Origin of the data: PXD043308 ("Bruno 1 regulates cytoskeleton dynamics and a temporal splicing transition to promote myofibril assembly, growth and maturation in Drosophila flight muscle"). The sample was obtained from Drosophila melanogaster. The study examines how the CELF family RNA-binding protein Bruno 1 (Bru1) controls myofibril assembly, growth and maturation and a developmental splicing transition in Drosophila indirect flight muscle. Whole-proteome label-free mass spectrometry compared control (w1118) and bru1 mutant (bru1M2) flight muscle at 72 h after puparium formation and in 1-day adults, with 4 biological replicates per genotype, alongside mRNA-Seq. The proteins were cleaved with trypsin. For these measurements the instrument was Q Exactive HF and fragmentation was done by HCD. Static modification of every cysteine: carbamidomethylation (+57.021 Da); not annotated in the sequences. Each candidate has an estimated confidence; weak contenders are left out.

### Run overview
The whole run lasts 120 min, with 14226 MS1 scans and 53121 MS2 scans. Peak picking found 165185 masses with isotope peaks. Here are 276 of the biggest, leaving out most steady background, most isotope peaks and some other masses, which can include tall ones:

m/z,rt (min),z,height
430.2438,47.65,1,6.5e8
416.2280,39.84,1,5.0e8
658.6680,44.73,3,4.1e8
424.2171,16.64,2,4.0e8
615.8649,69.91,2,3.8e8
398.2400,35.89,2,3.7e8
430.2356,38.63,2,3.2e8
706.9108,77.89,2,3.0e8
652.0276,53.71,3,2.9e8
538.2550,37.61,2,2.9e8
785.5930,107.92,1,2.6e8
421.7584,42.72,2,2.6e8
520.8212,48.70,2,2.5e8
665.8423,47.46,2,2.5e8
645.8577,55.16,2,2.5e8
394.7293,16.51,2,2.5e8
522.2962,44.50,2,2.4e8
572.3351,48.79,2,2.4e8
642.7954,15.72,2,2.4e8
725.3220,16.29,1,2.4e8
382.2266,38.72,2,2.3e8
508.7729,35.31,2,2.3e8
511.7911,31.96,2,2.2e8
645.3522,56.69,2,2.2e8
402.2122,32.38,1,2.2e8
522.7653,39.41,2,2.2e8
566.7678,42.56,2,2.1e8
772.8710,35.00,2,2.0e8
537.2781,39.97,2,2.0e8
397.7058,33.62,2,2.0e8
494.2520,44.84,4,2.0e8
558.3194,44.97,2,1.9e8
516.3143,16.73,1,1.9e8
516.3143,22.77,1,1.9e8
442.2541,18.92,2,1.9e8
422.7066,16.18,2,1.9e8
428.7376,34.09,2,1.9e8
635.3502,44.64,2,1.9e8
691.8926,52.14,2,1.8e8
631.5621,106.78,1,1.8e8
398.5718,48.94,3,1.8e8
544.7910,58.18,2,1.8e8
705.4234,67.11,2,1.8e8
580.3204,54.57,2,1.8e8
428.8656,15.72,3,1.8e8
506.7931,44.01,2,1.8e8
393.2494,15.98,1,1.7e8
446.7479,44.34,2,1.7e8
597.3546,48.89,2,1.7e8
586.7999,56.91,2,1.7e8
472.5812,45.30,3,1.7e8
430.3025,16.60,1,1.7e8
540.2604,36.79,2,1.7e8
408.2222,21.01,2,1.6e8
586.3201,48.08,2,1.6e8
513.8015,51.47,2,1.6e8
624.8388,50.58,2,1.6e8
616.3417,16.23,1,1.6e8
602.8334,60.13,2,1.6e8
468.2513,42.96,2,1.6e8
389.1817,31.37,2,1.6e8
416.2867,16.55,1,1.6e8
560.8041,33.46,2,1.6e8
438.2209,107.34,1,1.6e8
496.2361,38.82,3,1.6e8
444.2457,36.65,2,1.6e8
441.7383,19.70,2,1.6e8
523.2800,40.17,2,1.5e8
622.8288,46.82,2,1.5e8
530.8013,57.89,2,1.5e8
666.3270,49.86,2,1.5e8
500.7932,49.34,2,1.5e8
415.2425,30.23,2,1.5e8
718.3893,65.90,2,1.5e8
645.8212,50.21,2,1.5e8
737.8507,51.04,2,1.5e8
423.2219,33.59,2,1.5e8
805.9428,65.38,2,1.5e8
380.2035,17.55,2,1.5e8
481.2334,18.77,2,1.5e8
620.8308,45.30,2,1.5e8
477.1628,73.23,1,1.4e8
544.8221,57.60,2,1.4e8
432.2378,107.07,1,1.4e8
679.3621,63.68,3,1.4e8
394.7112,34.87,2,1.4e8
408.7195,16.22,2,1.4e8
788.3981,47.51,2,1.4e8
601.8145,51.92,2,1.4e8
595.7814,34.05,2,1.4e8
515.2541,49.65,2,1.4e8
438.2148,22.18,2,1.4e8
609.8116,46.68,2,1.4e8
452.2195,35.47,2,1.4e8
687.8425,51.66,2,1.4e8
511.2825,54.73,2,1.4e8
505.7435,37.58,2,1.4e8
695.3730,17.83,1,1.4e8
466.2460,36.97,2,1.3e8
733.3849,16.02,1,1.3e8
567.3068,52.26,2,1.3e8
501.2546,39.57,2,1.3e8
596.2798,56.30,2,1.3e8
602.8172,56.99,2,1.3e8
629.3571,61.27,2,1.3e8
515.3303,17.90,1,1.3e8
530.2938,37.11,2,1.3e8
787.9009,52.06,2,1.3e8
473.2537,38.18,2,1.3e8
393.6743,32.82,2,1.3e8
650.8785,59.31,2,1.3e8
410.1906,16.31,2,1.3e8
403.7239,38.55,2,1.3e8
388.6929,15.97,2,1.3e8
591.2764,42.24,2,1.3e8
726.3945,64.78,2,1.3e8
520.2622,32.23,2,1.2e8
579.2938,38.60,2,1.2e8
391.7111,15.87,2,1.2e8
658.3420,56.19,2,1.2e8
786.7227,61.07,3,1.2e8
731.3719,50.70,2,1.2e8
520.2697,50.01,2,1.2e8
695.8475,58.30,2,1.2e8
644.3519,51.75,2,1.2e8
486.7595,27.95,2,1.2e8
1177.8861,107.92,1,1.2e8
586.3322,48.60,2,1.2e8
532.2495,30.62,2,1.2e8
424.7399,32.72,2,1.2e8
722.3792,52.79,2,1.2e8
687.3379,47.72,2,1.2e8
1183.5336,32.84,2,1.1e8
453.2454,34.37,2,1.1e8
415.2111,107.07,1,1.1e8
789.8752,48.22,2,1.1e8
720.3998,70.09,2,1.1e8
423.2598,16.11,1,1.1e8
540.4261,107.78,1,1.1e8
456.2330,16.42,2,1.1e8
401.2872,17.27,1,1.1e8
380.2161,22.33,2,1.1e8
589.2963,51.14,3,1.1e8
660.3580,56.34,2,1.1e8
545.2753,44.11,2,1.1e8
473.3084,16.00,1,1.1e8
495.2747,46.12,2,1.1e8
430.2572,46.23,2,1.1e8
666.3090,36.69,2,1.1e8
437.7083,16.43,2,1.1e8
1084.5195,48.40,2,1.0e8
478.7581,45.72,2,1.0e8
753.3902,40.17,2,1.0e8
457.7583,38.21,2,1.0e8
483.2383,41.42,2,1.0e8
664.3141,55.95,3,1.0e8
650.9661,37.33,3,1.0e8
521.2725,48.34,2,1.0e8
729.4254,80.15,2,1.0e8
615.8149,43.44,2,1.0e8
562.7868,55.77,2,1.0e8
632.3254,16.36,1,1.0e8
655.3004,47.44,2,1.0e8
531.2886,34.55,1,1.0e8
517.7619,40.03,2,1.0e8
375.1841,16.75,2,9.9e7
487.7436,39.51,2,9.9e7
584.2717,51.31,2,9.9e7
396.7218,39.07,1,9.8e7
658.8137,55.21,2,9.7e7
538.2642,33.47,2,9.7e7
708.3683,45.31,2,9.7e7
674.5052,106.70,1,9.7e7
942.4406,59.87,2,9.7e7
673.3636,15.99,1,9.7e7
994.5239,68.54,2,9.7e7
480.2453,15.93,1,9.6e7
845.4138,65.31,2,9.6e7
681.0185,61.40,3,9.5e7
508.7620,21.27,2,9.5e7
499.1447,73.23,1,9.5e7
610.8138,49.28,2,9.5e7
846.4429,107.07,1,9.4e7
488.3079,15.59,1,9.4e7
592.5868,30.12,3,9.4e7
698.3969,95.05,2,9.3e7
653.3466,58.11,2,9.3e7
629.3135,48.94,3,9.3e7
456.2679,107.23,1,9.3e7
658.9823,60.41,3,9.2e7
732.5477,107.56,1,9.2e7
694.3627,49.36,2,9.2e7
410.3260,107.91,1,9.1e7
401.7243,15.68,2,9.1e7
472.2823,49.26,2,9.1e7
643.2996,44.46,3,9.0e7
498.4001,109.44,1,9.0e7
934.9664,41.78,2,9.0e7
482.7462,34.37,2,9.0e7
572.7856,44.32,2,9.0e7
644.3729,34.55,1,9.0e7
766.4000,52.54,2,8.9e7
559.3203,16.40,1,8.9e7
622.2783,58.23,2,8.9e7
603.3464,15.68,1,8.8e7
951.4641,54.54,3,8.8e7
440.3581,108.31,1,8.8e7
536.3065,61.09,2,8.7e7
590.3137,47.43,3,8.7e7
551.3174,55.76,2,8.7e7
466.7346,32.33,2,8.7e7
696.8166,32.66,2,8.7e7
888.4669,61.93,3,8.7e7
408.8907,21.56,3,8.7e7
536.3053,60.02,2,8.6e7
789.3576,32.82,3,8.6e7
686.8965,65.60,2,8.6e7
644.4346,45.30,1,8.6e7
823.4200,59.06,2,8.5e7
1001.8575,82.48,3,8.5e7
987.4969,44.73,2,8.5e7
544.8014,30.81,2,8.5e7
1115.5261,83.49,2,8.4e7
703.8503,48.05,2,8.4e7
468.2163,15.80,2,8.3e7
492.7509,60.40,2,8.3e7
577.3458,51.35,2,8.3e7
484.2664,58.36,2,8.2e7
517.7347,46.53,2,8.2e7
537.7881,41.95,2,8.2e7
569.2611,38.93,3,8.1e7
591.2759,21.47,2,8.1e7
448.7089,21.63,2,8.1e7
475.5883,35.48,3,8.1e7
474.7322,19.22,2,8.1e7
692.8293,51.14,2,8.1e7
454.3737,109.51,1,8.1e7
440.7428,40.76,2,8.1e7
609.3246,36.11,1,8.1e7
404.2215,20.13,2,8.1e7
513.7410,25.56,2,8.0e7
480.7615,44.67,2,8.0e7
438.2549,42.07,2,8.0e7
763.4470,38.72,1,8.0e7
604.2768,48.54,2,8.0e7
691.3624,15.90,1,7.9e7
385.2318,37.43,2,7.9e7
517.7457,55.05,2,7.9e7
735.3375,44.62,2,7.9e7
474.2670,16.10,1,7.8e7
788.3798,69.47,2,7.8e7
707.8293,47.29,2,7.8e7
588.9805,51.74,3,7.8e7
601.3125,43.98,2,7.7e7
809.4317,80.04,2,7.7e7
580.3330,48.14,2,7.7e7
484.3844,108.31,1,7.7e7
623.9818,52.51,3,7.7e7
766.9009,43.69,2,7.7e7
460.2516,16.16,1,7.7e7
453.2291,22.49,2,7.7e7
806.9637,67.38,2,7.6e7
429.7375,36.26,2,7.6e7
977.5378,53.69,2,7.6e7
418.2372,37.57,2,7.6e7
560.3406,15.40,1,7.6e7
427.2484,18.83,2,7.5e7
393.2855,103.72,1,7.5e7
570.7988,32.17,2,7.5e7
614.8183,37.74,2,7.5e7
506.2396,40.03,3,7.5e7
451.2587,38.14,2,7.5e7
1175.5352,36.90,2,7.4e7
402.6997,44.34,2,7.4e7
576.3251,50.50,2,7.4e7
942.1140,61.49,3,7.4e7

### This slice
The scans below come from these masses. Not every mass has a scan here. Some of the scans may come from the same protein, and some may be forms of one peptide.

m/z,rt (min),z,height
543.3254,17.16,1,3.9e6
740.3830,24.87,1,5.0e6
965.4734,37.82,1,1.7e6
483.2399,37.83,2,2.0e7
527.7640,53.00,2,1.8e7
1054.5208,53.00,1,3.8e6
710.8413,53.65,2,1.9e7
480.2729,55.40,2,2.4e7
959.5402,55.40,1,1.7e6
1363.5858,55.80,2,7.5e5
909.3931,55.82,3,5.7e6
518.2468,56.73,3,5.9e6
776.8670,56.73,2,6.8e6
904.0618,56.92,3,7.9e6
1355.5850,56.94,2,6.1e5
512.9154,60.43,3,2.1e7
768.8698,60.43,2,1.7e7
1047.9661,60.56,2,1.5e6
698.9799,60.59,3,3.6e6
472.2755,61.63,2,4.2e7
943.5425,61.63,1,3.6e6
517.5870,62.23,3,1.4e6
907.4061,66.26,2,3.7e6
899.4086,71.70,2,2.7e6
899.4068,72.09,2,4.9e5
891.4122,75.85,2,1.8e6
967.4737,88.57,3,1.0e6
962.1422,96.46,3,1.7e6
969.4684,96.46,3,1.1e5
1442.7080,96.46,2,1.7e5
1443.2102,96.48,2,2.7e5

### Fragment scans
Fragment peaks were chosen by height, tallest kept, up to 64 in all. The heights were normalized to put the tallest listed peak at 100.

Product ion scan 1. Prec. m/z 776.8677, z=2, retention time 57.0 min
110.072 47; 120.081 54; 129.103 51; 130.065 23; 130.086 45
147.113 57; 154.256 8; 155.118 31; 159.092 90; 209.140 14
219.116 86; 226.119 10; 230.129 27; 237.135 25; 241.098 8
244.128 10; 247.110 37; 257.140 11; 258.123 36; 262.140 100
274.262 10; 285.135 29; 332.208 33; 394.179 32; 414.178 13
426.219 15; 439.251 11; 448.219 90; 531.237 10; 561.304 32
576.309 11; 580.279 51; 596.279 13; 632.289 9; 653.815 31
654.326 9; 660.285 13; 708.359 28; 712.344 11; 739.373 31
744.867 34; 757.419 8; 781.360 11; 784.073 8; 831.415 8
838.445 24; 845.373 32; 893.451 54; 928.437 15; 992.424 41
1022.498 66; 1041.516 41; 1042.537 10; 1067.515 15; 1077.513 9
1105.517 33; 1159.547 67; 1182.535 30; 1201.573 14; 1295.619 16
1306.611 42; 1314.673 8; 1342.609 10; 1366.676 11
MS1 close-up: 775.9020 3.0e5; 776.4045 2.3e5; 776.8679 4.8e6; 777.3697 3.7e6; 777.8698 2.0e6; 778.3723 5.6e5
Sequence: M[+15.9949]VFHEGQFLWDK
P(correct): 99%
Protein: Larval serum protein 1 alpha chain (Lsp1alpha, P11995)
Assignments: 262.140 (y2), 159.092 (Imm-W), 448.219 (y3), 219.116 (a2), 1159.547 (y9), 1022.498 (y8), 147.113 (y1), 120.081 (Imm-F), 893.451 (y7), 129.103 (y1-H2O), 580.279 (y9++), 110.072 (Imm-H), 130.086 (y1-NH3), 1306.611 (y10), 992.424 (b8), 1041.516 (b9-CH4SO), 247.110 (b2), 744.867 (p-CH4SO++), 1105.517 (b9), 845.373 (b7), 394.179 (b3), 561.304 (y4), 653.815 (y10++), 285.135 (FH internal), 414.178 (b7-H2O++), 596.279 (b5-CH4SO), 660.285 (b5), 781.360 (b7-CH4SO), 257.140 (FH-CO internal), 244.128 (y2-H2O), 531.237 (b4), 1077.513 (a9), 632.289 (a5)

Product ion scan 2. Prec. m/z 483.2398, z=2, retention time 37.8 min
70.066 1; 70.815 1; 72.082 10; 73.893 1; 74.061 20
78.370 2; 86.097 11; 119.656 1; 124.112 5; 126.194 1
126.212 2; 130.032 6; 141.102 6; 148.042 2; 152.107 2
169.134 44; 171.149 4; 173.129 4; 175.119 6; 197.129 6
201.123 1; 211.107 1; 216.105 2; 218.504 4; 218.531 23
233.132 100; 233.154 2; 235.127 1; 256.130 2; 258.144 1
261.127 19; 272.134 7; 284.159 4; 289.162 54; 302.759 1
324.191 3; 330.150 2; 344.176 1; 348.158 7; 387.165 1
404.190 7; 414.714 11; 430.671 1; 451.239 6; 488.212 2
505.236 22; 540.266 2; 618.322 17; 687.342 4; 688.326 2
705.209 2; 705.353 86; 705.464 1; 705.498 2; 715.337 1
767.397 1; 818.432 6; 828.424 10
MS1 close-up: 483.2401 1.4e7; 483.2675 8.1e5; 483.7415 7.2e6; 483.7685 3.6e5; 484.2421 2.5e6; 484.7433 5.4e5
Sequence: M[+15.9949]ISLTDNR
P(correct): 99%
Protein: Larval serum protein 1 alpha chain (Lsp1alpha, P11995)
Assignments: 233.132 (a2), 705.353 (y6), 289.162 (y2), 505.236 (y4), 74.061 (Imm-T), 261.127 (b2), 618.322 (y5), 86.097 (Imm-L/I), 272.134 (y2-NH3), 404.190 (y3), 348.158 (b3), 451.239 (p-CH4SO++), 197.129 (b2-CH4SO), 175.119 (y1), 818.432 (y7), 687.342 (y6-H2O), 284.159 (b3-CH4SO), 173.129 (IS-CO internal), 488.212 (y4-NH3), 688.326 (y6-NH3), 330.150 (b3-H2O), 201.123 (IS internal), 387.165 (y3-NH3), 344.176 (y6-H2O++)

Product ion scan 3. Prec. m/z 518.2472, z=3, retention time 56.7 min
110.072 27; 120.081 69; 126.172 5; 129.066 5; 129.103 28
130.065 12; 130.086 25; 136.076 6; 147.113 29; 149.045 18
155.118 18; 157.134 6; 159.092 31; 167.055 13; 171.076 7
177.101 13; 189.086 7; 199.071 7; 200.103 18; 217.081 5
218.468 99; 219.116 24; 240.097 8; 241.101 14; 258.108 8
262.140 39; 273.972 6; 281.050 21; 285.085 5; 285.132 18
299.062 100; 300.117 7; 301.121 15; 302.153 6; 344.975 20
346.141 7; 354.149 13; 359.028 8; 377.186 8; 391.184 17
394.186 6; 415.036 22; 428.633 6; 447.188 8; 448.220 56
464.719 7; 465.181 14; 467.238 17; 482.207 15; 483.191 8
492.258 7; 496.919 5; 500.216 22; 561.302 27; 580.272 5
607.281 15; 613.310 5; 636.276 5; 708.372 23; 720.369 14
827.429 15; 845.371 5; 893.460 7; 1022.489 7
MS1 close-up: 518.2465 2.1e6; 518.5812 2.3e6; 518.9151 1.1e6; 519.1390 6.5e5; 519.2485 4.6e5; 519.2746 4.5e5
Same neutral mass as scan 1, in a different charge state and at about the same time. Shared peaks include scan 1's b7, y1, y2, y3, y4, y7, y8 and y9++.
Sequence: M[+15.9949]VFHEGQFLWDK
P(correct): 99%
Protein: Larval serum protein 1 alpha chain (Lsp1alpha, P11995)
Assignments: 120.081 (Imm-F), 448.220 (y3), 262.140 (y2), 159.092 (Imm-W), 147.113 (y1), 129.103 (y1-H2O), 561.302 (y4), 110.072 (Imm-H), 130.086 (y1-NH3), 219.116 (a2), 708.372 (y5), 467.238 (b4-CH4SO), 1022.489 (y8), 893.460 (y7), 394.186 (b3), 580.272 (y9++), 845.371 (b7)

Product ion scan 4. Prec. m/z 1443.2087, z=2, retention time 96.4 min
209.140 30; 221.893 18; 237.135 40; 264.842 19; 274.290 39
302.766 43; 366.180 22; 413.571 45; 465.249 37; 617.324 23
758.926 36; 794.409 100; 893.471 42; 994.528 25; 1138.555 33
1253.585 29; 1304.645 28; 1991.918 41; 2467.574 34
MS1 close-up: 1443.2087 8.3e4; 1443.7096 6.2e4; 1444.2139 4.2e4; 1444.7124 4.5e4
Sequence: HVEVSELVTYFDLVDFDVTNMLNGK isolated at M+1
P(correct): 90%
Protein: Larval serum protein 1 alpha chain (Lsp1alpha, P11995)
Assignments: 794.409 (b7), 893.471 (b8), 1991.918 (y17), 237.135 (b2), 465.249 (b4), 1138.555 (y10), 209.140 (a2), 1253.585 (y11), 1304.645 (b11), 994.528 (b9), 366.180 (b3)

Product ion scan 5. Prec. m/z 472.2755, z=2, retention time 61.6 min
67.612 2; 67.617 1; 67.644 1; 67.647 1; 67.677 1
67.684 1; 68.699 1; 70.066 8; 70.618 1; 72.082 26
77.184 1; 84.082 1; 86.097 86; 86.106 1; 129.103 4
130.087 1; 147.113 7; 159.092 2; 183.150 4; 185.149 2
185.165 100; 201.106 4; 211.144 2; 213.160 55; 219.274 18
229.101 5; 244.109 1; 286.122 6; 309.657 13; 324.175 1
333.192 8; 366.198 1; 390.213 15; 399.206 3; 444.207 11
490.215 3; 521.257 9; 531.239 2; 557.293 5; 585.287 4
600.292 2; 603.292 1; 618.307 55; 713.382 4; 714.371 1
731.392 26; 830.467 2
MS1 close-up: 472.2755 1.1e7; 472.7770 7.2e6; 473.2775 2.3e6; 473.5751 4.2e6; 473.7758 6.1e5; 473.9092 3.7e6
Sequence: LVLPMGWK
P(correct): 99%
Protein: Larval serum protein 1 alpha chain (Lsp1alpha, P11995)
Assignments: 185.165 (a2), 86.097 (Imm-L/I), 213.160 (b2), 618.307 (y5), 72.082 (Imm-V), 731.392 (y6), 390.213 (y3), 309.657 (y5++), 521.257 (y4), 333.192 (y2), 70.066 (Imm-P), 147.113 (y1), 286.122 (PMG internal), 229.101 (PM internal), 183.150 (LP-CO internal), 129.103 (y1-H2O), 201.106 (PM-CO internal), 399.206 (LPMG internal), 211.144 (LP internal), 159.092 (Imm-W), 830.467 (y7), 130.087 (y1-NH3), 366.198 (y6++), 714.371 (y6-NH3), 84.082 (Imm-K-NH3), 244.109 (GW internal)

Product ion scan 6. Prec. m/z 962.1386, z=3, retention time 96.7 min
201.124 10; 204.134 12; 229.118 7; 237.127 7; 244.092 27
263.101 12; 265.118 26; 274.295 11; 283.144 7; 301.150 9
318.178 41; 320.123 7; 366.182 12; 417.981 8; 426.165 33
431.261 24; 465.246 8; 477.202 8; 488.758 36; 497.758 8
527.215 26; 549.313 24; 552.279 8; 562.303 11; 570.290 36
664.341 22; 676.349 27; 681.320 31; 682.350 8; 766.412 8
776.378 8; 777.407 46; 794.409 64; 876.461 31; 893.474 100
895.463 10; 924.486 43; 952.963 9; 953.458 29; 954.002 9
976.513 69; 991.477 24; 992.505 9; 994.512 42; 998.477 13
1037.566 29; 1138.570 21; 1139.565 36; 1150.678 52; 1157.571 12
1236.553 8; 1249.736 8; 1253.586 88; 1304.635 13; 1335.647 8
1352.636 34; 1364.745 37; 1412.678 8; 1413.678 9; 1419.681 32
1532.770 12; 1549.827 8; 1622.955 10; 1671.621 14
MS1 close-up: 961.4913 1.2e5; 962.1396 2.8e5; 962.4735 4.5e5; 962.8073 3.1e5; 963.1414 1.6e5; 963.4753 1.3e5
Sequence: HVEVSELVTYFDLVDFDVTNMLNGK
P(correct): 99%
Protein: Larval serum protein 1 alpha chain (Lsp1alpha, P11995)
Assignments: 893.474 (b8), 1253.586 (y11), 976.513 (b9-H2O), 794.409 (b7), 777.407 (y7), 994.512 (b9), 318.178 (y3), 1139.565 (b10-H2O), 570.290 (b10-H2O++), 488.758 (b9-H2O++), 1352.636 (y12), 426.165 (YFD internal), 1419.681 (b12), 876.461 (y8), 681.320 (b6), 676.349 (y6), 265.118 (TY internal), 527.215 (TYFD internal), 991.477 (y9), 431.261 (y4), 1138.570 (y10), 1304.635 (b11), 263.101 (FD internal), 1532.770 (b13), 1157.571 (b10), 366.182 (b3), 204.134 (y2), 562.303 (y5), 201.124 (VT internal), 301.150 (y3-NH3), 477.202 (VDFD internal), 552.279 (b5), 497.758 (b9++), 1236.553 (y11-NH3), 465.246 (b4), 766.412 (a7), 1335.647 (y12-NH3), 229.118 (VE internal)
Probable second peptide in the scan: DQEGQDVLLFIDNIFR (2+), giving 244.092 (b2), 549.313 (y4), 664.341 (y5), 998.477 (b9), 1249.736 (y10)

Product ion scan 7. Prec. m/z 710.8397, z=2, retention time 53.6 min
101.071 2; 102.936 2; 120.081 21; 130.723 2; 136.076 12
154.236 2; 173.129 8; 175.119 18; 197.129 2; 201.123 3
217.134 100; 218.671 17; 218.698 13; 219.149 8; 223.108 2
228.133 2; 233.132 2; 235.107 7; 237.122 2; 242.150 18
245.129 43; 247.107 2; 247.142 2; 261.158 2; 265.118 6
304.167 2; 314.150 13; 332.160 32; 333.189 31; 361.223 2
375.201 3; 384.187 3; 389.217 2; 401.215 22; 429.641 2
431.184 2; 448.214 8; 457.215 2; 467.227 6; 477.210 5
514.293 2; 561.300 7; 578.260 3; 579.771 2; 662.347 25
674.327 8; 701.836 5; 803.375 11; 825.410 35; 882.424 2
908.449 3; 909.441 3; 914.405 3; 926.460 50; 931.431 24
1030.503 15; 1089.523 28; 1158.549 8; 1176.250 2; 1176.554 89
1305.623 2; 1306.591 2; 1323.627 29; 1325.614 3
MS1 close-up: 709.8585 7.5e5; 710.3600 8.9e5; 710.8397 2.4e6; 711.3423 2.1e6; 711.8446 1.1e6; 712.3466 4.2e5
Sequence: PFSYTYTIDSAR
P(correct): 99%
Protein: Larval serum protein 1 alpha chain (Lsp1alpha, P11995)
Assignments: 217.134 (a2), 1176.554 (y10), 926.460 (y8), 245.129 (b2), 825.410 (y7), 332.160 (b3), 333.189 (y3), 1323.627 (y11), 1089.523 (y9), 662.347 (y6), 120.081 (Imm-F), 175.119 (y1), 314.150 (b3-H2O), 136.076 (Imm-Y), 448.214 (y4), 1158.549 (y10-H2O), 561.300 (y5), 235.107 (FS internal), 265.118 (YT internal), 701.836 (p-H2O++), 477.210 (b4-H2O), 578.260 (b5-H2O), 908.449 (y8-H2O), 1305.623 (y11-H2O), 579.771 (y10-H2O++), 1306.591 (y11-NH3), 304.167 (a3), 237.122 (YT-CO internal), 247.107 (YT-H2O internal)

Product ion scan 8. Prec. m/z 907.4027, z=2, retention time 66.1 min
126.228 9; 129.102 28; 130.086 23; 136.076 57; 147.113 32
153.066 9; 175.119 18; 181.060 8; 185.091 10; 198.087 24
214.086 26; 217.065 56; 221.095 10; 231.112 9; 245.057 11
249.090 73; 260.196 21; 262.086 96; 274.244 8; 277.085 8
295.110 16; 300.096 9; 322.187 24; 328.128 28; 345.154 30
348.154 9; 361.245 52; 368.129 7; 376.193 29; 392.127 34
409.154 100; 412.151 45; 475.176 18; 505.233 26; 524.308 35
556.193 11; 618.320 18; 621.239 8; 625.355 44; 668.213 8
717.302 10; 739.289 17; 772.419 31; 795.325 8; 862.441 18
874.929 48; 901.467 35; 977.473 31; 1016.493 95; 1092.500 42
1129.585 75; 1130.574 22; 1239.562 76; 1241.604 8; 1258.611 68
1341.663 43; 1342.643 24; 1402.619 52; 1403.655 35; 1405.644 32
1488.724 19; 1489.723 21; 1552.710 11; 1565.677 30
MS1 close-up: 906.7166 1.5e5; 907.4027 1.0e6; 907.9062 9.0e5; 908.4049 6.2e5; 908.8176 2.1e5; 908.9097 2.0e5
Sequence: M[+15.9949]NFM[+15.9949]EIDEFTYTLK
P(correct): 99%
Protein: Larval serum protein 1 alpha chain (Lsp1alpha, P11995)
Assignments: 409.154 (b3), 262.086 (b2), 1016.493 (y8), 1129.585 (y9), 249.090 (M[+15.9949]E-CO internal), 1258.611 (y10), 136.076 (Imm-Y), 361.245 (y3), 625.355 (y5), 1341.663 (y11-CH4SO), 901.467 (y7), 524.308 (y4), 392.127 (b3-NH3), 147.113 (y1), 1405.644 (y11), 772.419 (y6), 345.154 (b3-CH4SO), 129.102 (y1-H2O), 505.233 (IDEF internal), 198.087 (b2-CH4SO), 130.086 (y1-NH3), 1489.723 (y12-CH4SO iso1), 260.196 (y2), 1488.724 (y12-CH4SO), 295.110 (FM[+15.9949] internal), 245.057 (b2-NH3), 556.193 (b4), 1552.710 (y12), 1241.604 (y10-NH3), 277.085 (M[+15.9949]E internal), 668.213 (b5-NH3)

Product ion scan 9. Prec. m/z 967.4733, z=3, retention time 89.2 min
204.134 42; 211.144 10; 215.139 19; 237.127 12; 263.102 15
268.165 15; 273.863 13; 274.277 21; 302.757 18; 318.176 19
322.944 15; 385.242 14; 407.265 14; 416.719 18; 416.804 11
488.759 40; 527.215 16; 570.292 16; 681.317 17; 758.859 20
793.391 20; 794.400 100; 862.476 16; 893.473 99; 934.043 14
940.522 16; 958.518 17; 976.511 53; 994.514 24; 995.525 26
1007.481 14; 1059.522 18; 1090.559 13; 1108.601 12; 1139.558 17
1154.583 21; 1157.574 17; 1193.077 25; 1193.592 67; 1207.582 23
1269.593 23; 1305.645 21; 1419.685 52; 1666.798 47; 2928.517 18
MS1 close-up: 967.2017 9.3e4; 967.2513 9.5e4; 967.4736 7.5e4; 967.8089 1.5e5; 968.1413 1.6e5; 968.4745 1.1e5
Against scan 6, the neutral mass is about 16.00 Da heavier. The peaks in common include scan 6's b6, b7, b8, b9, b10, b12, y2 and y3. Moved by the same mass: that scan's y9 to 1007.481, y11 to 1269.593.
Sequence: HVEVSELVTYFDLVDFDVTNM[+15.9949]LNGK
P(correct): 90%
Protein: Larval serum protein 1 alpha chain (Lsp1alpha, P11995)
Assignments: 794.400 (b7), 893.473 (b8), 976.511 (b9-H2O), 1419.685 (b12), 204.134 (y2), 488.759 (b9-H2O++), 995.525 (b9 iso1), 994.514 (b9), 1269.593 (y11), 793.391 (y7), 318.176 (y3), 681.317 (b6), 1139.558 (b10-H2O), 1157.574 (b10), 570.292 (b10-H2O++), 527.215 (TYFD internal), 263.102 (FD internal), 1007.481 (y9)

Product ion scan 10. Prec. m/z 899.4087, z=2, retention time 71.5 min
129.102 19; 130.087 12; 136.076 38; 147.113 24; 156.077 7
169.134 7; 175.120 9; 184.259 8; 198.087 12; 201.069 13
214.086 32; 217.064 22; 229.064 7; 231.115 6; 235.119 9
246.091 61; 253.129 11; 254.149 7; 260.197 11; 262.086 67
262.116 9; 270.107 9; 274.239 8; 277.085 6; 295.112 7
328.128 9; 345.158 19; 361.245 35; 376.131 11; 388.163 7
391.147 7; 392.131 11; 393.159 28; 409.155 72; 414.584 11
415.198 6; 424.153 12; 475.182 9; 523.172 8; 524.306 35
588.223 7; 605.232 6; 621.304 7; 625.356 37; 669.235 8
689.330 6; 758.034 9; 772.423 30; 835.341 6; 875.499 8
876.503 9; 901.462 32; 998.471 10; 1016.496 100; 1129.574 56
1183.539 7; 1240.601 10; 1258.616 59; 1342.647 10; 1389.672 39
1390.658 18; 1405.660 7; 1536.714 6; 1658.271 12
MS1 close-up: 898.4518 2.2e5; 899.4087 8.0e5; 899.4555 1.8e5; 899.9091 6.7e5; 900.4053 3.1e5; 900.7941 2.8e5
Against scan 8, the neutral mass is about 15.99 Da lighter. Recurring here: that scan's y3, y4, y5, y6, y7, y8, y9 and y10. Moved by the same mass: scan 8's y11 to 1389.672, y12 to 1536.714.
Sequence: M[+15.9949]NFMEIDEFTYTLK
P(correct): 70%
Alternative assignments: MNFM[+15.9949]EIDEFTYTLK (25%)
Protein: Larval serum protein 1 alpha chain (Lsp1alpha, P11995)
Assignments (first sequence): 1016.496 (y8), 409.155 (b3), 262.086 (b2), 1258.616 (y10), 1129.574 (y9), 1389.672 (y11), 136.076 (Imm-Y), 625.356 (y5), 361.245 (y3), 524.306 (y4), 901.462 (y7), 772.423 (y6), 393.159 (NFM internal), 147.113 (y1), 129.102 (y1-H2O), 345.158 (b3-CH4SO), 130.087 (y1-NH3), 198.087 (b2-CH4SO), 260.197 (y2), 392.131 (b3-NH3), 998.471 (y8-H2O), 1240.601 (y10-H2O), 669.235 (b5), 523.172 (b4-NH3), 391.147 (b3-H2O), 621.304 (y10-NH3++), 1536.714 (y12)

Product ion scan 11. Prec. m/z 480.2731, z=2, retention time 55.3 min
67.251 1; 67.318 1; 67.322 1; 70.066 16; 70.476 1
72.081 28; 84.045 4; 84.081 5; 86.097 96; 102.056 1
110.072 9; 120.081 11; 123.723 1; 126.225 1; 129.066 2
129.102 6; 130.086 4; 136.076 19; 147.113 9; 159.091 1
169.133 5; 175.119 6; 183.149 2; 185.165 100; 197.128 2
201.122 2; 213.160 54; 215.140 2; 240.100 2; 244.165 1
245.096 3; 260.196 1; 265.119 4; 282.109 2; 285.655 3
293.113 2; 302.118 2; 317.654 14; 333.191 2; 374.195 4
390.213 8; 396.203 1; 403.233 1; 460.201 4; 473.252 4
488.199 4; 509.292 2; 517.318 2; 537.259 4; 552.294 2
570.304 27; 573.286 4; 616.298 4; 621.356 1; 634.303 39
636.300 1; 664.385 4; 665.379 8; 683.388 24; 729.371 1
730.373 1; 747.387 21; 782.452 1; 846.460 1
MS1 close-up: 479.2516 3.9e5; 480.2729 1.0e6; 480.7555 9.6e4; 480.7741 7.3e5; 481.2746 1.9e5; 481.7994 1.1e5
Relative to scan 5, the neutral mass is about 16.00 Da heavier. Shared peaks include scan 5's b2, y1, y2 and y3. Shifted by that mass, divided by the ion's charge: scan 5's y5 to 634.303, y5++ to 317.654, y6 to 747.387, y6++ to 374.195, y7 to 846.460.
Sequence: LVLPM[+15.9949]GWK
P(correct): 99%
Protein: Larval serum protein 1 alpha chain (Lsp1alpha, P11995)
Assignments: 185.165 (a2), 86.097 (Imm-L/I), 213.160 (b2), 634.303 (y5), 72.081 (Imm-V), 570.304 (y5-CH4SO), 683.388 (y6-CH4SO), 747.387 (y6), 70.066 (Imm-P), 317.654 (y5++), 147.113 (y1), 390.213 (y3), 129.102 (y1-H2O), 84.081 (Imm-K-NH3), 130.086 (y1-NH3), 374.195 (y6++), 488.199 (PM[+15.9949]GW internal), 473.252 (y4-CH4SO), 285.655 (y5-CH4SO++), 245.096 (PM[+15.9949] internal), 333.191 (y2), 302.118 (PM[+15.9949]G internal), 846.460 (y7), 782.452 (y7-CH4SO), 159.091 (Imm-W)

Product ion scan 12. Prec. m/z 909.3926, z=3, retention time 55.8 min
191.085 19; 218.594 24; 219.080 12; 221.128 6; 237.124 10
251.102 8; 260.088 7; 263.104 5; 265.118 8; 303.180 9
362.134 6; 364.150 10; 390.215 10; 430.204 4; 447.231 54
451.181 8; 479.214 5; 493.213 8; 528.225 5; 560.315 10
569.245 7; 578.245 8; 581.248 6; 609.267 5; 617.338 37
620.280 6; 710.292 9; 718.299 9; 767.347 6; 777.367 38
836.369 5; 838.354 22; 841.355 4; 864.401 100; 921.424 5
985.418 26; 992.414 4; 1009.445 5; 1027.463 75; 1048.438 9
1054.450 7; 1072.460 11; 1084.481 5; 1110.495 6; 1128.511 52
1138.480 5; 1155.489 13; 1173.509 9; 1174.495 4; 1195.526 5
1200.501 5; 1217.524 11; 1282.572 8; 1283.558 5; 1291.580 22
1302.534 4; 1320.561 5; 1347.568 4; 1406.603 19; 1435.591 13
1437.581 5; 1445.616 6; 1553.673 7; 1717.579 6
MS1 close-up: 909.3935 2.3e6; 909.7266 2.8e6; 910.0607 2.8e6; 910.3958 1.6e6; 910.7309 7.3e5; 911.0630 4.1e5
Sequence: M[+15.9949]APQHEQFSTFDYTYSCGIGSGAR
P(correct): 99%
Protein: Larval serum protein 1 alpha chain (Lsp1alpha, P11995)
Assignments: 864.401 (y9), 1027.463 (y10), 447.231 (y5), 1128.511 (y11), 777.367 (y8), 617.338 (y7), 985.418 (b8), 1291.580 (y12), 838.354 (b7), 191.085 (a2), 1406.603 (y13), 1155.489 (b10-H2O), 1435.591 (b12), 219.080 (b2), 1072.460 (b9), 390.215 (y4), 560.315 (y6), 364.150 (TFD internal), 237.124 (YT-CO internal), 718.299 (b12++), 710.292 (b6), 303.180 (y3), 1173.509 (b10), 451.181 (STFD internal), 265.118 (YT internal), 578.245 (b10-H2O++), 251.102 (YS internal), 493.213 (b8++), 1054.450 (b9-H2O), 1553.673 (y14), 767.347 (PQHEQF internal), 1110.495 (y11-H2O), 620.280 (PQHEQ internal), 581.248 (b5), 263.104 (FD internal), 1009.445 (y10-H2O), 1320.561 (b11), 921.424 (b8-CH4SO), 841.355 (b14-H2O++), 430.204 (y5-NH3)

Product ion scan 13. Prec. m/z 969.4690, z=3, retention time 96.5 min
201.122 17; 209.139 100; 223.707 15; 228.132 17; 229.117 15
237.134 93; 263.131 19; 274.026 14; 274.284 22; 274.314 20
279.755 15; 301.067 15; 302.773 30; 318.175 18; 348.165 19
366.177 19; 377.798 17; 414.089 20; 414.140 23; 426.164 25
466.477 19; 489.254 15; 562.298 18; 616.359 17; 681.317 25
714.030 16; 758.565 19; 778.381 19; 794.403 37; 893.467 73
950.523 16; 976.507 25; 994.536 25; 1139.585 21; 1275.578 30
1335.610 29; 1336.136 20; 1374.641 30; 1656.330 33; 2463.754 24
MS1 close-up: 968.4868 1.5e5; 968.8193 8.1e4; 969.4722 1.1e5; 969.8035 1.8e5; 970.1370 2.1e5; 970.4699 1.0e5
Sequence: HVEVSELVTYFDLVDFDVTNMLNGK plus a sodium ion in place of a proton (+21.982 Da), site not determined
P(correct): 40%
Protein: Larval serum protein 1 alpha chain (Lsp1alpha, P11995), if the peptide is right
Assignments: 209.139 (a2), 237.134 (b2), 893.467 (b8), 794.403 (b7), 1275.578 (y11), 1374.641 (y12), 1335.610 (y23++), 681.317 (b6), 426.164 (YFD internal), 976.507 (b9-H2O), 1139.585 (b10-H2O), 366.177 (b3), 348.165 (b3-H2O), 562.298 (y5), 318.175 (y3), 228.132 (LN internal), 201.122 (VT internal), 229.117 (VE internal)

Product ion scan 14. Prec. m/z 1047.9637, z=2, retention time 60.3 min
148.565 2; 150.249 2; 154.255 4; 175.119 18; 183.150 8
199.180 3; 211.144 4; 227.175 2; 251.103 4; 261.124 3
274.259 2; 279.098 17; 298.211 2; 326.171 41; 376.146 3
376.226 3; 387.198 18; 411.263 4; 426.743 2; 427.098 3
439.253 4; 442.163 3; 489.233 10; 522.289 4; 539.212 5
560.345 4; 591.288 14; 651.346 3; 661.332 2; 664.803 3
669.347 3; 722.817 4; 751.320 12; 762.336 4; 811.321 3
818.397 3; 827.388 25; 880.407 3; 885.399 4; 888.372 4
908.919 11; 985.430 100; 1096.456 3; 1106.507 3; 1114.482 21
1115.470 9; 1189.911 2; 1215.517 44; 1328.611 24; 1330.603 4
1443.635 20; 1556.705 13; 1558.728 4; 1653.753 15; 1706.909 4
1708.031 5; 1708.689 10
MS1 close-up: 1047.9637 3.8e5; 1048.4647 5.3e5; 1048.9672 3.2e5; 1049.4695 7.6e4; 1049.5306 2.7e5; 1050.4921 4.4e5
Sequence: YDYPLDLTEPHCGFPDR
P(correct): 99%
Protein: Larval serum protein 1 alpha chain (Lsp1alpha, P11995)
Assignments: 985.430 (y8), 1215.517 (y10), 326.171 (PLD internal), 827.388 (y14++), 1328.611 (y11), 1114.482 (y9), 1443.635 (y12), 387.198 (y3), 175.119 (y1), 279.098 (b2), 1653.753 (y14), 591.288 (y5), 1556.705 (y13), 751.320 (y6), 908.919 (y15++), 489.233 (DYPL internal), 183.150 (PL-CO internal), 539.212 (b4), 439.253 (PLDL internal), 888.372 (y7), 211.144 (PL internal), 251.103 (a2), 664.803 (y11++), 1096.456 (y9-H2O), 442.163 (b3), 880.407 (b7), 669.347 (PLDLTE internal), 261.124 (YP internal)

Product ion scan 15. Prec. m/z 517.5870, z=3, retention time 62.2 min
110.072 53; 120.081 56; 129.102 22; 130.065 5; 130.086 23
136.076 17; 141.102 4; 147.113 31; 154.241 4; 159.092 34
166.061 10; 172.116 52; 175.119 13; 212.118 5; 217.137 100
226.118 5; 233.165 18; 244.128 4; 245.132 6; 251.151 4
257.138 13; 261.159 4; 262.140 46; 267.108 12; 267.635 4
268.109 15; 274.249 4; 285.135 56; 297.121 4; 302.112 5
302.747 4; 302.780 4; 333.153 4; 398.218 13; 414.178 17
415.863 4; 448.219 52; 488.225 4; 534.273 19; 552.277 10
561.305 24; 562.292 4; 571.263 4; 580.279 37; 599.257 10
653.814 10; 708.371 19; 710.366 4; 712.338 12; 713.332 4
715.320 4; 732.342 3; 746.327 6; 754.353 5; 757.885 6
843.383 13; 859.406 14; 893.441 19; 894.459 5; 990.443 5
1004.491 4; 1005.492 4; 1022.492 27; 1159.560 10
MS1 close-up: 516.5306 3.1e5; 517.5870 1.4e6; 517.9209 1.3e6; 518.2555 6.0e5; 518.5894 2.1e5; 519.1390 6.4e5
Sequence: unassigned

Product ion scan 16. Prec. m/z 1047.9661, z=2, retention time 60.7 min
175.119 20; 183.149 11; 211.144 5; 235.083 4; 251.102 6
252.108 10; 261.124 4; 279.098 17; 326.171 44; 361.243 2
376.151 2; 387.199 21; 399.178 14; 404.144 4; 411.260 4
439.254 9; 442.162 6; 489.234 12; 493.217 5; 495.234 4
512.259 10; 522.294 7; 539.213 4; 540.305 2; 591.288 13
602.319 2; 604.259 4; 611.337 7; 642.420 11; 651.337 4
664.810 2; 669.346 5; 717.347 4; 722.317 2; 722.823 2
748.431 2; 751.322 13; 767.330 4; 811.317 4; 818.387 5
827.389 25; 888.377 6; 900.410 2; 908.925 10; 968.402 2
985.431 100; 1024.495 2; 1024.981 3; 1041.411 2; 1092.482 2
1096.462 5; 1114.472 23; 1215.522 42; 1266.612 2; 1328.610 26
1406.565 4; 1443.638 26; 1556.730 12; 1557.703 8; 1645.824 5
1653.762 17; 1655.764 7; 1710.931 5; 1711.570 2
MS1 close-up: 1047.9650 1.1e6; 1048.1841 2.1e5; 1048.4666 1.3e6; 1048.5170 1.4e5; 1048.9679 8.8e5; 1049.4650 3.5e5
The same precursor as scan 14 and at about the same time. Recurring here: that scan's y10, y11, y11++, y12, y13, y14, y14++ and y15++.
Sequence: YDYPLDLTEPHCGFPDR
P(correct): 99%
Protein: Larval serum protein 1 alpha chain (Lsp1alpha, P11995)
Assignments: 985.431 (y8), 326.171 (PLD internal), 1215.522 (y10), 1328.610 (y11), 1443.638 (y12), 827.389 (y14++), 1114.472 (y9), 387.199 (y3), 175.119 (y1), 279.098 (b2), 1653.762 (y14), 751.322 (y6), 591.288 (y5), 489.234 (DYPL internal), 1556.730 (y13), 183.149 (PL-CO internal), 908.925 (y15++), 439.254 (PLDL internal), 442.162 (b3), 888.377 (y7), 251.102 (a2), 669.346 (PLDLTE internal), 493.217 (y8++), 1096.462 (y9-H2O), 211.144 (PL internal), 818.387 (y14-H2O++), 261.124 (YP internal), 767.330 (b6), 539.213 (b4), 376.151 (DYP internal), 540.305 (PLDLT internal), 722.823 (y12++ iso1), 664.810 (y11++), 1092.482 (b9-H2O), 900.410 (y15-NH3++), 968.402 (y8-NH3), 722.317 (y12++)

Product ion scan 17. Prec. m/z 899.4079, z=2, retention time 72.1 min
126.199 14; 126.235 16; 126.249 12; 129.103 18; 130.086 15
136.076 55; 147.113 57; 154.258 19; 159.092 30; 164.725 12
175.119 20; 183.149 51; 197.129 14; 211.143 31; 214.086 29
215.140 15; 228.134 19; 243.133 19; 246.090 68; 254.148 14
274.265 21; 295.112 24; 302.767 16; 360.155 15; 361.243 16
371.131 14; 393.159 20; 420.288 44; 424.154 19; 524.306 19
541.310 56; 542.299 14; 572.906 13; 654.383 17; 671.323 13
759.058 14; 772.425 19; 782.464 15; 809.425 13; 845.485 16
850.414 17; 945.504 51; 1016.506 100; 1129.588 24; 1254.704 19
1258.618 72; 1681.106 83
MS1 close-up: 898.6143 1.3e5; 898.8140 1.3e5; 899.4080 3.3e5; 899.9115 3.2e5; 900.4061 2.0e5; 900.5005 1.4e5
Compared with scan 8, the neutral mass is about 15.99 Da lighter. The peaks in common include scan 8's y1, y3, y4, y6, y9 and y10. Shifted by that mass: that scan's b2 to 246.090, b3 to 393.159.
Sequence: MNFM[+15.9949]EIDEFTYTLK
P(correct): 99%
Protein: Larval serum protein 1 alpha chain (Lsp1alpha, P11995)
Assignments: 1258.618 (y10), 246.090 (b2), 147.113 (y1), 136.076 (Imm-Y), 1129.588 (y9), 393.159 (b3), 524.306 (y4), 772.425 (y6), 424.154 (FM[+15.9949]E internal), 129.103 (y1-H2O), 361.243 (y3), 130.086 (y1-NH3)

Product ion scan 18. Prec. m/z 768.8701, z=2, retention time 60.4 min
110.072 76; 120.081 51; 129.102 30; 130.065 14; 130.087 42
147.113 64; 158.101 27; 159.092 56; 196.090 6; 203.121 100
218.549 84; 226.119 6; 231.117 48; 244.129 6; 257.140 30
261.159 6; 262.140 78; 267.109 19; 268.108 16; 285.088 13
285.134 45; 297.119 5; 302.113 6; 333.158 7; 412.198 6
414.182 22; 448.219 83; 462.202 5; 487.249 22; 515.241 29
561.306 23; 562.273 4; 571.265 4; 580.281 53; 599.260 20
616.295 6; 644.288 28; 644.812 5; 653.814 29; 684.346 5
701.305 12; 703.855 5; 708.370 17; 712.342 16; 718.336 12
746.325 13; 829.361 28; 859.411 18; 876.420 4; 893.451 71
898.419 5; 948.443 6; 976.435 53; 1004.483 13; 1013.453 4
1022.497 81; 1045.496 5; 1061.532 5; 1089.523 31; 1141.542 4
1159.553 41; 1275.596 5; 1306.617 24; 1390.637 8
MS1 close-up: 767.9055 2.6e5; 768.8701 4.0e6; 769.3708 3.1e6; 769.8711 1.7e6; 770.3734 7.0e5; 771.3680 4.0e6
Against scan 3, the neutral mass is about 15.99 Da lighter. The peaks in common include that scan's y1, y2, y3, y4, y5, y7, y8 and y9++. Moved by the same mass: that scan's b7 to 829.361.
Sequence: MVFHEGQFLWDK
P(correct): 99%
Protein: Larval serum protein 1 alpha chain (Lsp1alpha, P11995)
Assignments: 203.121 (a2), 448.219 (y3), 1022.497 (y8), 262.140 (y2), 110.072 (Imm-H), 893.451 (y7), 147.113 (y1), 159.092 (Imm-W), 976.435 (b8), 580.281 (y9++), 120.081 (Imm-F), 231.117 (b2), 285.134 (FH internal), 130.087 (y1-NH3), 1159.553 (y9), 1089.523 (b9), 129.102 (y1-H2O), 257.140 (FH-CO internal), 515.241 (b4), 653.814 (y10++), 644.288 (b5), 829.361 (b7), 1306.617 (y10), 561.306 (y4), 487.249 (a4), 267.109 (HE internal), 708.370 (y5), 1004.483 (y8-H2O), 701.305 (b6), 1390.637 (b11), 333.158 (GQF internal), 948.443 (a8), 302.113 (WD internal), 261.159 (FL internal), 244.129 (y2-H2O), 616.295 (a5), 1275.596 (b10), 644.812 (y10-H2O++), 462.202 (EGQF internal), 1141.542 (y9-H2O), 876.420 (y7-NH3)

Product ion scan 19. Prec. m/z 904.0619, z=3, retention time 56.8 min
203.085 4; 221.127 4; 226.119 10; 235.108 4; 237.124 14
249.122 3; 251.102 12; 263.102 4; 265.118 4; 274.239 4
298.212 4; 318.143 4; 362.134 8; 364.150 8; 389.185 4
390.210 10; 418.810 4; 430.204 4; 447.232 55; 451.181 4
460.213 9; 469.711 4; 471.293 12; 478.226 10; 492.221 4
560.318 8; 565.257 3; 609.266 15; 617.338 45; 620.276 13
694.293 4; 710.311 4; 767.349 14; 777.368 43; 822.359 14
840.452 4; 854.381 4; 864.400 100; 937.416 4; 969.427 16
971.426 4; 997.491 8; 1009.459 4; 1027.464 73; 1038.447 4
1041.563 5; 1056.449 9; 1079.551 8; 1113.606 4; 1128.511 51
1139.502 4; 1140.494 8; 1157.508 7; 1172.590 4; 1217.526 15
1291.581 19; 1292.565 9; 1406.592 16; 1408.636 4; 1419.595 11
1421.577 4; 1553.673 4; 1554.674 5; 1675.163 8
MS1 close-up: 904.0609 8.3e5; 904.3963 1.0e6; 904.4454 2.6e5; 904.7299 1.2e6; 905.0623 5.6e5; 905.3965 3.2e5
Against scan 12, this peptide measures about 15.99 Da lighter. Shared peaks include that scan's y7, y8, y9, y10, y11, y12, y13 and y14. Shifted by that mass: that scan's b2 to 203.085, b5 to 565.257, b6 to 694.293, b7 to 822.359, b8 to 969.427.
Sequence: MAPQHEQFSTFDYTYSCGIGSGAR
P(correct): 99%
Protein: Larval serum protein 1 alpha chain (Lsp1alpha, P11995)
Assignments: 864.400 (y9), 1027.464 (y10), 447.232 (y5), 1128.511 (y11), 617.338 (y7), 777.368 (y8), 1291.581 (y12), 969.427 (b8), 1406.592 (y13), 822.359 (b7), 237.124 (YT-CO internal), 767.349 (PQHEQF internal), 620.276 (PQHEQ internal), 251.102 (YS internal), 1419.595 (b12), 226.119 (PQ internal), 390.210 (y4), 1056.449 (b9), 364.150 (TFD internal), 560.318 (y6), 1140.494 (b10-NH3), 1157.508 (b10), 1554.674 (y14 iso1), 1139.502 (b10-H2O), 203.085 (b2), 235.108 (FS internal), 263.102 (FD internal), 1009.459 (y10-H2O), 451.181 (STFD internal), 694.293 (b6), 492.221 (PQHE internal), 1038.447 (b9-H2O), 710.311 (b12++), 265.118 (YT internal), 221.127 (TF-CO internal), 430.204 (y5-NH3), 389.185 (y8++), 1553.673 (y14), 565.257 (b5), 249.122 (TF internal)

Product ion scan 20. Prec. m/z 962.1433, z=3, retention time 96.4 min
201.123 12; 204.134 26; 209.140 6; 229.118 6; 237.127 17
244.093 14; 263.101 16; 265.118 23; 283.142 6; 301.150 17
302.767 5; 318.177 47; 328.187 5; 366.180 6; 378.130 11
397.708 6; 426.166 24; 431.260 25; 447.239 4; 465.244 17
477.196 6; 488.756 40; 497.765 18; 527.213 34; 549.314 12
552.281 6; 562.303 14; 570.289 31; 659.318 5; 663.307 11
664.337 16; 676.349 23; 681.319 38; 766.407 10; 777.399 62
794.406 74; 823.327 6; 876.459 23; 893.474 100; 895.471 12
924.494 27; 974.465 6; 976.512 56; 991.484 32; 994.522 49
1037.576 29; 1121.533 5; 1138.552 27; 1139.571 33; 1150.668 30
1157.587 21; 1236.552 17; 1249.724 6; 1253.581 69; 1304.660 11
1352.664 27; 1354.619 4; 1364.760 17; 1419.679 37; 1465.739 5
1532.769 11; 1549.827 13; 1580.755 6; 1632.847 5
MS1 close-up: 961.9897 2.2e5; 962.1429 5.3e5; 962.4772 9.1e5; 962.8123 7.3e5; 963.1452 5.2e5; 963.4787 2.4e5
The same precursor as scan 6 and at about the same time. The peaks in common include scan 6's y5, y6, y7, y8, y9, y10, y11 and y12.
Sequence: HVEVSELVTYFDLVDFDVTNMLNGK
P(correct): 99%
Protein: Larval serum protein 1 alpha chain (Lsp1alpha, P11995)
Assignments: 893.474 (b8), 794.406 (b7), 1253.581 (y11), 777.399 (y7), 976.512 (b9-H2O), 994.522 (b9), 318.177 (y3), 488.756 (b9-H2O++), 681.319 (b6), 1419.679 (b12), 527.213 (TYFD internal), 1139.571 (b10-H2O), 991.484 (y9), 570.289 (b10-H2O++), 1352.664 (y12), 1138.552 (y10), 204.134 (y2), 431.260 (y4), 426.166 (YFD internal), 265.118 (TY internal), 876.459 (y8), 676.349 (y6), 1157.587 (b10), 497.765 (b9++), 301.150 (y3-NH3), 1236.552 (y11-NH3), 465.244 (b4), 263.101 (FD internal), 562.303 (y5), 201.123 (VT internal), 1532.769 (b13), 663.307 (b6-H2O), 1304.660 (b11), 378.130 (DFD internal), 766.407 (a7), 397.708 (b7++), 974.465 (y9-NH3), 366.180 (b3), 552.281 (b5), 229.118 (VE internal), 209.140 (a2), 477.196 (VDFD internal), 1580.755 (y14), 659.318 (y6-NH3), 328.187 (VEV internal), 1465.739 (y13), 1121.533 (y10-NH3), 447.239 (b8++)
Probable second peptide in the scan: DQEGQDVLLFIDNIFR (2+), giving 244.093 (b2), 549.314 (y4), 664.337 (y5), 924.494 (y7), 1037.576 (y8), 1150.668 (y9), 1249.724 (y10), 1364.760 (y11)

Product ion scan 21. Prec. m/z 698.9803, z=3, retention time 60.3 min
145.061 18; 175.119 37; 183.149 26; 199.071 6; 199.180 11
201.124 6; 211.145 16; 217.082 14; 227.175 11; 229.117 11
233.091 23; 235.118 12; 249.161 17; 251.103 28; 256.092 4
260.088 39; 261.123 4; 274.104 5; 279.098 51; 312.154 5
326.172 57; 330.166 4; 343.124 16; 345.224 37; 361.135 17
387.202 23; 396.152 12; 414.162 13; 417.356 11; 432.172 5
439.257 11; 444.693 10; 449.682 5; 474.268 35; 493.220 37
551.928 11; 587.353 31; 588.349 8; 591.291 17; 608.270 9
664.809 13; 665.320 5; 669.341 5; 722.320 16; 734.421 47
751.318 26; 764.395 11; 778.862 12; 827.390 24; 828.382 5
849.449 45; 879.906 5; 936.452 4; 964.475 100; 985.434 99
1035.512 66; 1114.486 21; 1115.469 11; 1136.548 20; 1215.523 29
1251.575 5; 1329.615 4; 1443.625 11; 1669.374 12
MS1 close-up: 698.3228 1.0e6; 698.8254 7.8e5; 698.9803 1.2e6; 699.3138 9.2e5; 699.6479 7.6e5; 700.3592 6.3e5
Same neutral mass as scan 16, in a different charge state and at about the same time. The peaks in common include scan 16's y8, y8++, y9, y10, y11++, y12, y12++ and y14++.
Sequence: YDYPLDLTEPHCGFPDR
P(correct): 99%
Protein: Larval serum protein 1 alpha chain (Lsp1alpha, P11995)
Assignments: 985.434 (y8), 326.172 (PLD internal), 279.098 (b2), 175.119 (y1), 493.220 (y8++), 1215.523 (y10), 251.103 (a2), 751.318 (y6), 827.390 (y14++), 387.202 (y3), 1114.486 (y9), 591.291 (y5), 722.320 (y12++), 414.162 (a3), 664.809 (y11++), 778.862 (y13++), 1443.625 (y12), 551.928 (y14+++), 439.257 (PLDL internal), 444.693 (y7++), 608.270 (y10++), 312.154 (DLT-H2O internal), 330.166 (DLT internal)
Probable second peptide in the scan: SGDTADDFIEGLR (2+), giving 145.061 (b2), 260.088 (b3), 345.224 (y3), 361.135 (b4), 432.172 (b5), 474.268 (y4), 587.353 (y5), 734.421 (y6), 849.449 (y7), 964.475 (y8), 1035.512 (y9)

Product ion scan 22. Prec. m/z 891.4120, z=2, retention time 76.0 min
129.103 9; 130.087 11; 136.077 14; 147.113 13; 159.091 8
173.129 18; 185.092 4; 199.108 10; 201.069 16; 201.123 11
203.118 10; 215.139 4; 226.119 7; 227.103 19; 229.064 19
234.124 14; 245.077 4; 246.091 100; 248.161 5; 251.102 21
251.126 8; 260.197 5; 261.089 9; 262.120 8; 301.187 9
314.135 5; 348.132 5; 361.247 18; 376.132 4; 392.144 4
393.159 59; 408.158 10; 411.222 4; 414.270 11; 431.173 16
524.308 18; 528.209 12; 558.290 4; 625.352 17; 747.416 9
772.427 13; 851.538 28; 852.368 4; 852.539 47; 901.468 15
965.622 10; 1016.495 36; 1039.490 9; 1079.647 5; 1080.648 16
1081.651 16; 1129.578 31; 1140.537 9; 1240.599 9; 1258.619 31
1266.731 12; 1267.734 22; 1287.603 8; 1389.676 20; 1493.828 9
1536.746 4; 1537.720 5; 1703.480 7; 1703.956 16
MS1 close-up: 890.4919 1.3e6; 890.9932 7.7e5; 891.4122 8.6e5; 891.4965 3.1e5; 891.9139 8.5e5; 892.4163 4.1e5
Against scan 17, the neutral mass is about 15.99 Da lighter. Shared peaks include that scan's b2, b3, y1, y3, y4, y6, y9 and y10.
Sequence: MNFMEIDEFTYTLK
P(correct): 99%
Protein: Larval serum protein 1 alpha chain (Lsp1alpha, P11995)
Assignments: 246.091 (b2), 393.159 (b3), 1016.495 (y8), 1129.578 (y9), 1258.619 (y10), 229.064 (b2-NH3), 524.308 (y4), 361.247 (y3), 625.352 (y5), 901.468 (y7), 136.077 (Imm-Y), 234.124 (NF-CO internal), 147.113 (y1), 772.427 (y6), 130.087 (y1-NH3), 408.158 (FME internal), 129.103 (y1-H2O), 261.089 (ME internal), 262.120 (NF internal), 260.197 (y2), 245.077 (DE internal), 215.139 (TL internal), 376.132 (b3-NH3), 392.144 (DEF internal)
Probable second peptide in the scan: SISPEWDLPQLVLGPK (2+), giving 201.123 (b2), 301.187 (y3), 414.270 (y4), 851.538 (y8), 1079.647 (y10)

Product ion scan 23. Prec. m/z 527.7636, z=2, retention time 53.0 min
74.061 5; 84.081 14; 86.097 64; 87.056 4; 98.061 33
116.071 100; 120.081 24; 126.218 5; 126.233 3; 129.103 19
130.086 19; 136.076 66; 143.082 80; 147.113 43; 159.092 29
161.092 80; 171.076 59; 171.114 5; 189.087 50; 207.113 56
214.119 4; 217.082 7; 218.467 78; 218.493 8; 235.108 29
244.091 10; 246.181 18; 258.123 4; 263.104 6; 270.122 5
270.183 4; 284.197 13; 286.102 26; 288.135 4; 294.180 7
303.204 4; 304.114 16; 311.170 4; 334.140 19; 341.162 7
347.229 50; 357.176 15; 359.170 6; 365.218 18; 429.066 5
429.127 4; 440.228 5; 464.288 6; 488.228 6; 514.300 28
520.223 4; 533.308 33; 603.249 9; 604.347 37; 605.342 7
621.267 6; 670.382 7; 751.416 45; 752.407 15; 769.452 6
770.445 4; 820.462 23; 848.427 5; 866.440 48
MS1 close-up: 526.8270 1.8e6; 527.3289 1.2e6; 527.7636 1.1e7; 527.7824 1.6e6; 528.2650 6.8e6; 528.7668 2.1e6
Sequence: STDFAWTVK
P(correct): 99%
Protein: Larval serum protein 1 alpha chain (Lsp1alpha, P11995)
Assignments: 161.092 (a2), 171.076 (b2-H2O), 347.229 (y3), 189.087 (b2), 866.440 (y7), 751.416 (y6), 147.113 (y1), 604.347 (y5), 533.308 (y4), 235.108 (DF-CO internal), 159.092 (Imm-W), 286.102 (b3-H2O), 120.081 (Imm-F), 129.103 (y1-H2O), 130.086 (y1-NH3), 334.140 (DFA internal), 246.181 (y2), 304.114 (b3), 84.081 (Imm-K-NH3), 341.162 (AWT-H2O internal), 217.082 (TD internal), 359.170 (AWT internal), 263.104 (DF internal), 74.061 (Imm-T), 848.427 (y7-H2O), 270.122 (WT-H2O internal), 520.223 (DFAW internal), 258.123 (AW internal), 288.135 (WT internal)

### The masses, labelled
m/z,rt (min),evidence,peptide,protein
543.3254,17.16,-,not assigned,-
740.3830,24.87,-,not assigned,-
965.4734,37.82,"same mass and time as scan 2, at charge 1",M[+15.9949]ISLTDNR,Lsp1alpha
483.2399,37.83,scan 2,M[+15.9949]ISLTDNR,Lsp1alpha
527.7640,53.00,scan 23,STDFAWTVK,Lsp1alpha
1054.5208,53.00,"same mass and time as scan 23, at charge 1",STDFAWTVK,Lsp1alpha
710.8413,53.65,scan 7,PFSYTYTIDSAR,Lsp1alpha
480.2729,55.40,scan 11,LVLPM[+15.9949]GWK,Lsp1alpha
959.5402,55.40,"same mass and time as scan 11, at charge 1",LVLPM[+15.9949]GWK,Lsp1alpha
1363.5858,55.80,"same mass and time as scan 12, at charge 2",M[+15.9949]APQHEQFSTFDYTYSCGIGSGAR,Lsp1alpha
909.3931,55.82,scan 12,M[+15.9949]APQHEQFSTFDYTYSCGIGSGAR,Lsp1alpha
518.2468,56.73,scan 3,M[+15.9949]VFHEGQFLWDK,Lsp1alpha
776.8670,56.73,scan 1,M[+15.9949]VFHEGQFLWDK,Lsp1alpha
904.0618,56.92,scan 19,MAPQHEQFSTFDYTYSCGIGSGAR,Lsp1alpha
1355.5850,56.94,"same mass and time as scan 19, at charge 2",MAPQHEQFSTFDYTYSCGIGSGAR,Lsp1alpha
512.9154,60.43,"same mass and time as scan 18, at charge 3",MVFHEGQFLWDK,Lsp1alpha
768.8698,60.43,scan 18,MVFHEGQFLWDK,Lsp1alpha
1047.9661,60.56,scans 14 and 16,YDYPLDLTEPHCGFPDR,Lsp1alpha
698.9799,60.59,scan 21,YDYPLDLTEPHCGFPDR,Lsp1alpha
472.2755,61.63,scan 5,LVLPMGWK,Lsp1alpha
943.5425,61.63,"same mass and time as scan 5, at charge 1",LVLPMGWK,Lsp1alpha
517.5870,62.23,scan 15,not assigned,-
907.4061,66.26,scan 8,M[+15.9949]NFM[+15.9949]EIDEFTYTLK,Lsp1alpha
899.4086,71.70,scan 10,M[+15.9949]NFMEIDEFTYTLK (site uncertain),Lsp1alpha
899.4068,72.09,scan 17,MNFM[+15.9949]EIDEFTYTLK,Lsp1alpha
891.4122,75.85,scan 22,MNFMEIDEFTYTLK,Lsp1alpha
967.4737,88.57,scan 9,HVEVSELVTYFDLVDFDVTNM[+15.9949]LNGK,Lsp1alpha
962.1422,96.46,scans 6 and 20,HVEVSELVTYFDLVDFDVTNMLNGK,Lsp1alpha
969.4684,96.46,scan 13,"HVEVSELVTYFDLVDFDVTNMLNGK and a sodium ion in place of a proton (+21.982 Da), position not fixed by the fragments (only a guess)","Lsp1alpha, if the peptide is right"
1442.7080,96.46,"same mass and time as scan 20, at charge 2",HVEVSELVTYFDLVDFDVTNMLNGK,Lsp1alpha
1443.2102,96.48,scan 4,HVEVSELVTYFDLVDFDVTNMLNGK isolated at M+1,Lsp1alpha

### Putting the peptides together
- Scans 1, 2, 3, 4, 5, 6, 7, 8, 9, 10, 11, 12, 14, 16, 17, 18, 19, 20, 21, 22 and 23: 9 peptides of Larval serum protein 1 alpha chain (Lsp1alpha, P11995). These scans cover residues 547-583, 596-607, 627-648, 658-666, 686-710 and 725-748 of its 816 residues. Scan 13 may belong here too.